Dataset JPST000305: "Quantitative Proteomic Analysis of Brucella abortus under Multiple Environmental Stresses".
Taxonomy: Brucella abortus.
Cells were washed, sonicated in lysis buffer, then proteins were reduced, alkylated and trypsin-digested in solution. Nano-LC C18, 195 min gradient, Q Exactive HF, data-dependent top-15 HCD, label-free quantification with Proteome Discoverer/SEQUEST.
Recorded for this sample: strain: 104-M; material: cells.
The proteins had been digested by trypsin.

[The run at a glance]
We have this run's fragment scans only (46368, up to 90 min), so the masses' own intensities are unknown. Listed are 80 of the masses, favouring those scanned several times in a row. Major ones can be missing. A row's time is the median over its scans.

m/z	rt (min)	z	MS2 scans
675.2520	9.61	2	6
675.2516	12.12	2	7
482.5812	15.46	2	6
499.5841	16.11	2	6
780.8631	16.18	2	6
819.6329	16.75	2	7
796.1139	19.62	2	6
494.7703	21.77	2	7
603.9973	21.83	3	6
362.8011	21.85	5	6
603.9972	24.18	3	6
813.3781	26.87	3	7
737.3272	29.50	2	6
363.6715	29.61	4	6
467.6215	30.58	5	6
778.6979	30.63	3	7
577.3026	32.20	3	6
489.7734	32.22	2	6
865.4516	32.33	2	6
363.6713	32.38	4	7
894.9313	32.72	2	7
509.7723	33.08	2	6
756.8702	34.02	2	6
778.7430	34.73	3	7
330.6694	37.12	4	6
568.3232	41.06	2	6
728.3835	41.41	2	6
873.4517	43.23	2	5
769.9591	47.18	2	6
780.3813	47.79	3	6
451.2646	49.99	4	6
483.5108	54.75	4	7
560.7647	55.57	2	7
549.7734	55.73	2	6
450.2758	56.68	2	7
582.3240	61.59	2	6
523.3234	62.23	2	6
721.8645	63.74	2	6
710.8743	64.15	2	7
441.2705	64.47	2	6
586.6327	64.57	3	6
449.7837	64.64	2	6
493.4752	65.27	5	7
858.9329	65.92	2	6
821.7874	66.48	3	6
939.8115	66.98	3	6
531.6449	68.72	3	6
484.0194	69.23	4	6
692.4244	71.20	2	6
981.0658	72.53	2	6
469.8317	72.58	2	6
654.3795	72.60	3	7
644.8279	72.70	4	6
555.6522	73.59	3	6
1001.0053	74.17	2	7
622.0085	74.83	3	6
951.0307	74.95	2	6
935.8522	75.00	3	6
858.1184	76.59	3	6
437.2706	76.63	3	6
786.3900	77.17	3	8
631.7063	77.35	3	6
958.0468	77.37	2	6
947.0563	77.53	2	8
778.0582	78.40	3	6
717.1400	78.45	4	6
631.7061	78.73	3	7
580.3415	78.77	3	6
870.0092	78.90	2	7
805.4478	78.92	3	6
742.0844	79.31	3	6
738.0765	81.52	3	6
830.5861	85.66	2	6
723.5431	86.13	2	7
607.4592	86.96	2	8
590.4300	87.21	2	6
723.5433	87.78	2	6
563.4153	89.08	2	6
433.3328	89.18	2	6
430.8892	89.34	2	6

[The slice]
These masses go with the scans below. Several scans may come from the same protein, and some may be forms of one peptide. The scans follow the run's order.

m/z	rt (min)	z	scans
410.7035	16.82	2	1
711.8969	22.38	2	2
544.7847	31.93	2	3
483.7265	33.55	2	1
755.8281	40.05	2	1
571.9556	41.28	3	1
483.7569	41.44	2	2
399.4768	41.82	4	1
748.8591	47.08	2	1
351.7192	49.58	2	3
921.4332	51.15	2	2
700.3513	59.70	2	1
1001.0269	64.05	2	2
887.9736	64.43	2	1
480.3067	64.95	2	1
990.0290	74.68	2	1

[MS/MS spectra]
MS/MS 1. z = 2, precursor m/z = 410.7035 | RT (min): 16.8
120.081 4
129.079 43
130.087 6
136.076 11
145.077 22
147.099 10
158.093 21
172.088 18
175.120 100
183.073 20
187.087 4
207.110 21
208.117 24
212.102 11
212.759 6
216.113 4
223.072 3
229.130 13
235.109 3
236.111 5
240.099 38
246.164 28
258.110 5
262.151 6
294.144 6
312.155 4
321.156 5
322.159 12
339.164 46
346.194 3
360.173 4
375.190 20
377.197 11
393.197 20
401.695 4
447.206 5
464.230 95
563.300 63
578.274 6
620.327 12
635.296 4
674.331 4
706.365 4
Interpretation: EQVSMAR
ID confidence: 0.98
Ion assignments: 175.120 is y1, 377.197 is y3, 464.230 is y4, 563.300 is y5, 258.110 is b2, 158.093 is y1-NH3, 229.130 is y2-NH3, 360.173 is y3-NH3, 447.206 is y4-NH3, 674.331 is y6-NH3, 240.099 is b2-H2O, 339.164 is b3-H2O, 401.695 is precursor-H2O++

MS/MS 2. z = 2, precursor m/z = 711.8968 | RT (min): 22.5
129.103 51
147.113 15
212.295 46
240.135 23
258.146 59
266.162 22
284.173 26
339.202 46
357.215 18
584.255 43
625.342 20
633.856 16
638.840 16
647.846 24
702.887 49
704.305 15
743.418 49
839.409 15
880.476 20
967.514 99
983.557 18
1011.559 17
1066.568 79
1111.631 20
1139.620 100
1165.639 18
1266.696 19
Interpretation: no reliable match

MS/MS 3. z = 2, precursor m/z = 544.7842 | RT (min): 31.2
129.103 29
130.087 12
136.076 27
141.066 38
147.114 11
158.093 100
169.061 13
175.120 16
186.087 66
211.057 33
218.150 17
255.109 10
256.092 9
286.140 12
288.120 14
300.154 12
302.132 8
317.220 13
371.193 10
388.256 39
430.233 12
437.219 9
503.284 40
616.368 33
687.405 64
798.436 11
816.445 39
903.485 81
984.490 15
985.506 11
Interpretation: NASEAIDAVAK
ID confidence: 0.99
Ion assignments: 147.114 is y1, 218.150 is y2, 317.220 is y3, 388.256 is y4, 503.284 is y5, 616.368 is y6, 687.405 is y7, 816.445 is y8, 903.485 is y9, 186.087 is b2, 129.103 is y1-H2O, 130.087 is y1-NH3, 798.436 is y8-H2O, 169.061 is b2-NH3, 255.109 is b3-H2O, 256.092 is b3-NH3, 158.093 is a2, 286.140 is internal DAV, 288.120 is internal ASE, 300.154 is internal AID, 371.193 is internal AIDA

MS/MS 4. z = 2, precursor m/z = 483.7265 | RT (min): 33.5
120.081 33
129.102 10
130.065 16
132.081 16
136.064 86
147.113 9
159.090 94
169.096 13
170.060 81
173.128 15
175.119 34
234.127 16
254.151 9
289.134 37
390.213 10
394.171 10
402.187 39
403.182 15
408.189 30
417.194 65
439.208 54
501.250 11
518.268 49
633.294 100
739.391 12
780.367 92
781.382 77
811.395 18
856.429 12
Interpretation: WFDQNTR
ID confidence: 0.99
Ion assignments: 175.119 is y1, 390.213 is y3, 518.268 is y4, 633.294 is y5, 780.367 is y6, 501.250 is y4-NH3, 120.081 is imm. F, 159.090 is imm. W

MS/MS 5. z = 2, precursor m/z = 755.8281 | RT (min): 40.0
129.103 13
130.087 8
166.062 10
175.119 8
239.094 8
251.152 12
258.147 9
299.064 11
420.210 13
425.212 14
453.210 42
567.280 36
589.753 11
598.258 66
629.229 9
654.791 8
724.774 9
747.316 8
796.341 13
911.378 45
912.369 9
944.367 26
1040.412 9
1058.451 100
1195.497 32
Interpretation: SDIHFDNDFGSEK
ID confidence: 0.99
Ion assignments: 420.210 is y4, 567.280 is y5, 796.341 is y7, 911.378 is y8, 1058.451 is y9, 1195.497 is y10, 598.258 is y10++, 654.791 is y11++, 453.210 is b4, 944.367 is b8, 129.103 is y1-H2O, 130.087 is y1-NH3, 258.147 is y2-H2O, 1040.412 is y9-H2O, 425.212 is a4, 747.316 is precursor-NH3++, 251.152 is internal IH

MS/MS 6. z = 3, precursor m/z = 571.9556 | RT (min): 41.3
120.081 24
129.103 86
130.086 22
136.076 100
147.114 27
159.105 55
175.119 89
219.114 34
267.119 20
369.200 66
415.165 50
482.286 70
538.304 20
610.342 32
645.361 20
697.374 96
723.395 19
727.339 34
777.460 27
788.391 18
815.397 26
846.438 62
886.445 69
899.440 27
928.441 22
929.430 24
Interpretation: SVTHLYNAMSQIGHR
ID confidence: 0.99
Ion assignments: 175.119 is y1, 369.200 is y3, 482.286 is y4, 610.342 is y5, 697.374 is y6, 899.440 is y8, 538.304 is b5, 815.397 is b7, 886.445 is b8, 136.076 is imm. Y

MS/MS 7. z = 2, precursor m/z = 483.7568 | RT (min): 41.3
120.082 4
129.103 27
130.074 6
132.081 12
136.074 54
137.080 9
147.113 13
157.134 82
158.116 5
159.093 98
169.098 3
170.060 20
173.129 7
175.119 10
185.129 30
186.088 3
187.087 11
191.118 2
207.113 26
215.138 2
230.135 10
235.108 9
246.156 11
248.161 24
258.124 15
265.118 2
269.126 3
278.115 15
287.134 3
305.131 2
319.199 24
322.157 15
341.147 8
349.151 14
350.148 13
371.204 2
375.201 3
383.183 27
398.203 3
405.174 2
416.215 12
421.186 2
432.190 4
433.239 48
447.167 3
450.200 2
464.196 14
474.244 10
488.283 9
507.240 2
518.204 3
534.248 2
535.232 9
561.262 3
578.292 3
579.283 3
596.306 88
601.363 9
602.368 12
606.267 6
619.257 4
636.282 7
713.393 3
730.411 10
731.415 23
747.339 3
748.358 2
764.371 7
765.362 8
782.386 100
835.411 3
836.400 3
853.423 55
Interpretation: no reliable match

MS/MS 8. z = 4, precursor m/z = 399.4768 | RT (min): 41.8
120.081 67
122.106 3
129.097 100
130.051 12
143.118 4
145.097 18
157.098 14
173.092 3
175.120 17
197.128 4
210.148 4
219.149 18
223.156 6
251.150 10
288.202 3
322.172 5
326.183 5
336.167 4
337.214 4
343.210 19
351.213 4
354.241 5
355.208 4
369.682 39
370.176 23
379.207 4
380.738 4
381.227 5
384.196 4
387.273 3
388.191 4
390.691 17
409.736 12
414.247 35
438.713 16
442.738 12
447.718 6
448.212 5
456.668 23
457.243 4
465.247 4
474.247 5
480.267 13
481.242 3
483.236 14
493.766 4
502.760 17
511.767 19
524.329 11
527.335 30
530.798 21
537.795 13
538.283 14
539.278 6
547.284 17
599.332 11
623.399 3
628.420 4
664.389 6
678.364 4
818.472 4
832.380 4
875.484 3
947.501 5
Interpretation: GVAGLHLEGPHLAPAR
ID confidence: 0.99
Ion assignments: 175.120 is y1, 343.210 is y3, 414.247 is y4, 527.335 is y5, 664.389 is y6, 381.227 is y7++, 818.472 is y8, 409.736 is y8++, 947.501 is y9, 530.798 is y10++, 599.332 is y11++, 480.267 is y14+++, 157.098 is b2, 326.183 is y3-NH3, 465.247 is y9-H2O++, 457.243 is b10-H2O++, 379.207 is internal AGLH

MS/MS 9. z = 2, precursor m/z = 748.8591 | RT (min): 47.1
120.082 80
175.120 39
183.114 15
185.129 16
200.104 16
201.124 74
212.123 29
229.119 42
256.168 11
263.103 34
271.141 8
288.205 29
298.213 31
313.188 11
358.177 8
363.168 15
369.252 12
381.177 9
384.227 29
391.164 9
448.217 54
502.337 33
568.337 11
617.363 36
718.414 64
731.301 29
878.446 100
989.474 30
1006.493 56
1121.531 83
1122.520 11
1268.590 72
Interpretation: EVFDQC(+57.02)TDTIIR
ID confidence: 0.99
Ion assignments: 175.120 is y1, 288.205 is y2, 502.337 is y4, 617.363 is y5, 718.414 is y6, 878.446 is y7, 1121.531 is y9, 1268.590 is y10, 229.119 is b2, 989.474 is y8-NH3, 358.177 is b3-H2O, 201.124 is a2, 263.103 is internal FD, 391.164 is internal FDQ, 120.082 is imm. F

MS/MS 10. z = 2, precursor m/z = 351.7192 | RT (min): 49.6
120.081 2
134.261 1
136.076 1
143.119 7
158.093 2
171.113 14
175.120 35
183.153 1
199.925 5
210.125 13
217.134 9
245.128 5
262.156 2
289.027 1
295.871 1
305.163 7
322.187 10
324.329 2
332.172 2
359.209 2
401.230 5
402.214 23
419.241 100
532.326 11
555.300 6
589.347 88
Interpretation: not identified

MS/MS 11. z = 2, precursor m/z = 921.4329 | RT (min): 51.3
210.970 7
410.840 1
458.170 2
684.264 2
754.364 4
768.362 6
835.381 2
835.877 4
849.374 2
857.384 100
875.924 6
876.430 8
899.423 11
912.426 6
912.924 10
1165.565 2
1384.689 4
Interpretation: no reliable match

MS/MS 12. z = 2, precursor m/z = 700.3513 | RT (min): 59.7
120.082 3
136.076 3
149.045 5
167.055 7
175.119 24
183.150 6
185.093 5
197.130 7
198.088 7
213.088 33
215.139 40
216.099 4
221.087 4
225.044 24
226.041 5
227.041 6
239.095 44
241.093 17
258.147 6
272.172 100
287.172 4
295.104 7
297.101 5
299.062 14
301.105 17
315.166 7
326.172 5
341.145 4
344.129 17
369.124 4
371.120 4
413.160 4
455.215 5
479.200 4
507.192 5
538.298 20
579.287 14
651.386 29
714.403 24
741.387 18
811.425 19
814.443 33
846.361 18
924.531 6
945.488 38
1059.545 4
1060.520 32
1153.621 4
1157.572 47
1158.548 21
Interpretation: EIPDMYLYTVR
ID confidence: 0.99
Ion assignments: 175.119 is y1, 538.298 is y4, 651.386 is y5, 814.443 is y6, 945.488 is y7, 1060.520 is y8, 1157.572 is y9, 579.287 is y9++, 455.215 is b4, 215.139 is a2, 326.172 is internal IPD, 344.129 is internal PDM, 507.192 is internal PDMY, 136.076 is imm. Y

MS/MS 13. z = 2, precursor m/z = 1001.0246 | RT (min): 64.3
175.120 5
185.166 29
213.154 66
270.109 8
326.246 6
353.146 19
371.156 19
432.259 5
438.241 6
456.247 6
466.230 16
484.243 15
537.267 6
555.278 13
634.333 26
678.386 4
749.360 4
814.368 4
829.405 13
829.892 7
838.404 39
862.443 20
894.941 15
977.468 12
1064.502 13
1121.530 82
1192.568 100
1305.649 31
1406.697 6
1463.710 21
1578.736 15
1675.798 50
Interpretation: LVLPDGTIAGSDLDMASAVR
ID confidence: 0.99
Ion assignments: 175.120 is y1, 432.259 is y4, 634.333 is y6, 749.360 is y7, 862.443 is y8, 977.468 is y9, 1064.502 is y10, 1121.530 is y11, 1192.568 is y12, 1305.649 is y13, 1406.697 is y14, 1463.710 is y15, 1578.736 is y16, 1675.798 is y17, 838.404 is y17++, 894.941 is y18++, 326.246 is b3, 829.405 is y17-H2O++, 829.892 is y17-NH3++, 678.386 is b7-H2O, 185.166 is a2, 270.109 is internal PDG, 371.156 is internal PDGT, 484.243 is internal PDGTI, 555.278 is internal PDGTIA

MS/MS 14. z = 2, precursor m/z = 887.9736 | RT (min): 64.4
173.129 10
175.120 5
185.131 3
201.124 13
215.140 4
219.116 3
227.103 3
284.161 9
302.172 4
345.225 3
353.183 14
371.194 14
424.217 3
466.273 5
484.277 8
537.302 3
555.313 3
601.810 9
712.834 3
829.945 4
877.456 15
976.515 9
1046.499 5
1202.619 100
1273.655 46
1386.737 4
Interpretation: SLTSIAPEVGQAFEVAR
ID confidence: 0.99
Ion assignments: 175.120 is y1, 345.225 is y3, 877.456 is y8, 976.515 is y9, 1202.619 is y11, 601.810 is y11++, 1273.655 is y12, 1386.737 is y13, 201.124 is b2, 302.172 is b3, 284.161 is b3-H2O, 371.194 is b4-H2O, 484.277 is b5-H2O, 555.313 is b6-H2O, 173.129 is a2, 185.131 is internal IA, 215.140 is internal LT, 227.103 is internal PE

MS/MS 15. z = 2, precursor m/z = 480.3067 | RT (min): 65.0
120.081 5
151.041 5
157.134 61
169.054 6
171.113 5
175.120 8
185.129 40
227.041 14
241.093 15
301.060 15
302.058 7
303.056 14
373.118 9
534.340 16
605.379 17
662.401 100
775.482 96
Interpretation: ALLGAFLVR
ID confidence: 0.99
Ion assignments: 175.120 is y1, 534.340 is y4, 605.379 is y5, 662.401 is y6, 775.482 is y7, 185.129 is b2, 157.134 is a2, 171.113 is internal LG, 120.081 is imm. F

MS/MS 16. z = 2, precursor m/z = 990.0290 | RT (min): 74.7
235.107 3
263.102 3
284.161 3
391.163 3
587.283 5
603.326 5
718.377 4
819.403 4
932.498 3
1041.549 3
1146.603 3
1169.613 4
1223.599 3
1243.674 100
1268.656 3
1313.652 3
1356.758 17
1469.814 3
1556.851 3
Interpretation: YGTTSLLPTLITDTMPVR
ID confidence: 0.90
Ion assignments: 603.326 is y5, 819.403 is y7, 932.498 is y8, 1146.603 is y10, 1243.674 is y11, 1356.758 is y12, 1469.814 is y13, 1556.851 is y14, 718.377 is b7-H2O

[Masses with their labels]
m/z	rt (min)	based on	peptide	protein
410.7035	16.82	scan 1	EQVSMAR	ntrY
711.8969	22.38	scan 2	no label	-
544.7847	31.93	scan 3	NASEAIDAVAK	ntrY
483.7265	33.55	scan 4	WFDQNTR	ntrY
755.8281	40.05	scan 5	SDIHFDNDFGSEK	ntrY
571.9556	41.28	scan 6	SVTHLYNAMSQIGHR	nagA
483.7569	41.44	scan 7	no label	-
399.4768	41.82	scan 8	GVAGLHLEGPHLAPAR	nagA
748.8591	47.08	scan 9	EVFDQC(+57.02)TDTIIR	ntrY
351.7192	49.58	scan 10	no label	-
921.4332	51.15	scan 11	no label	-
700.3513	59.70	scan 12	EIPDMYLYTVR	ntrY
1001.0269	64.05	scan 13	LVLPDGTIAGSDLDMASAVR	nagA
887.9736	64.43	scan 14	SLTSIAPEVGQAFEVAR	ntrY
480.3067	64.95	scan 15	ALLGAFLVR	ntrY
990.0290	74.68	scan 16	YGTTSLLPTLITDTMPVR	nagA

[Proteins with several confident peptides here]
- Scans 1, 3, 4, 5, 9, 12, 14 and 15: 8 peptides of histidine kinase (ntrY, Q57D22). These scans cover residues 150-156, 214-222, 274-284, 453-469, 478-484, 564-575, 619-631 and 651-661 of its 774 residues.
- Scans 6, 8, 13 and 16: 4 peptides of NagA, N-acetylglucosamine-6-phosphate deacetylase (nagA, Q579D0). These scans cover residues 90-107, 123-138, 214-228 and 306-325 of its 388 residues.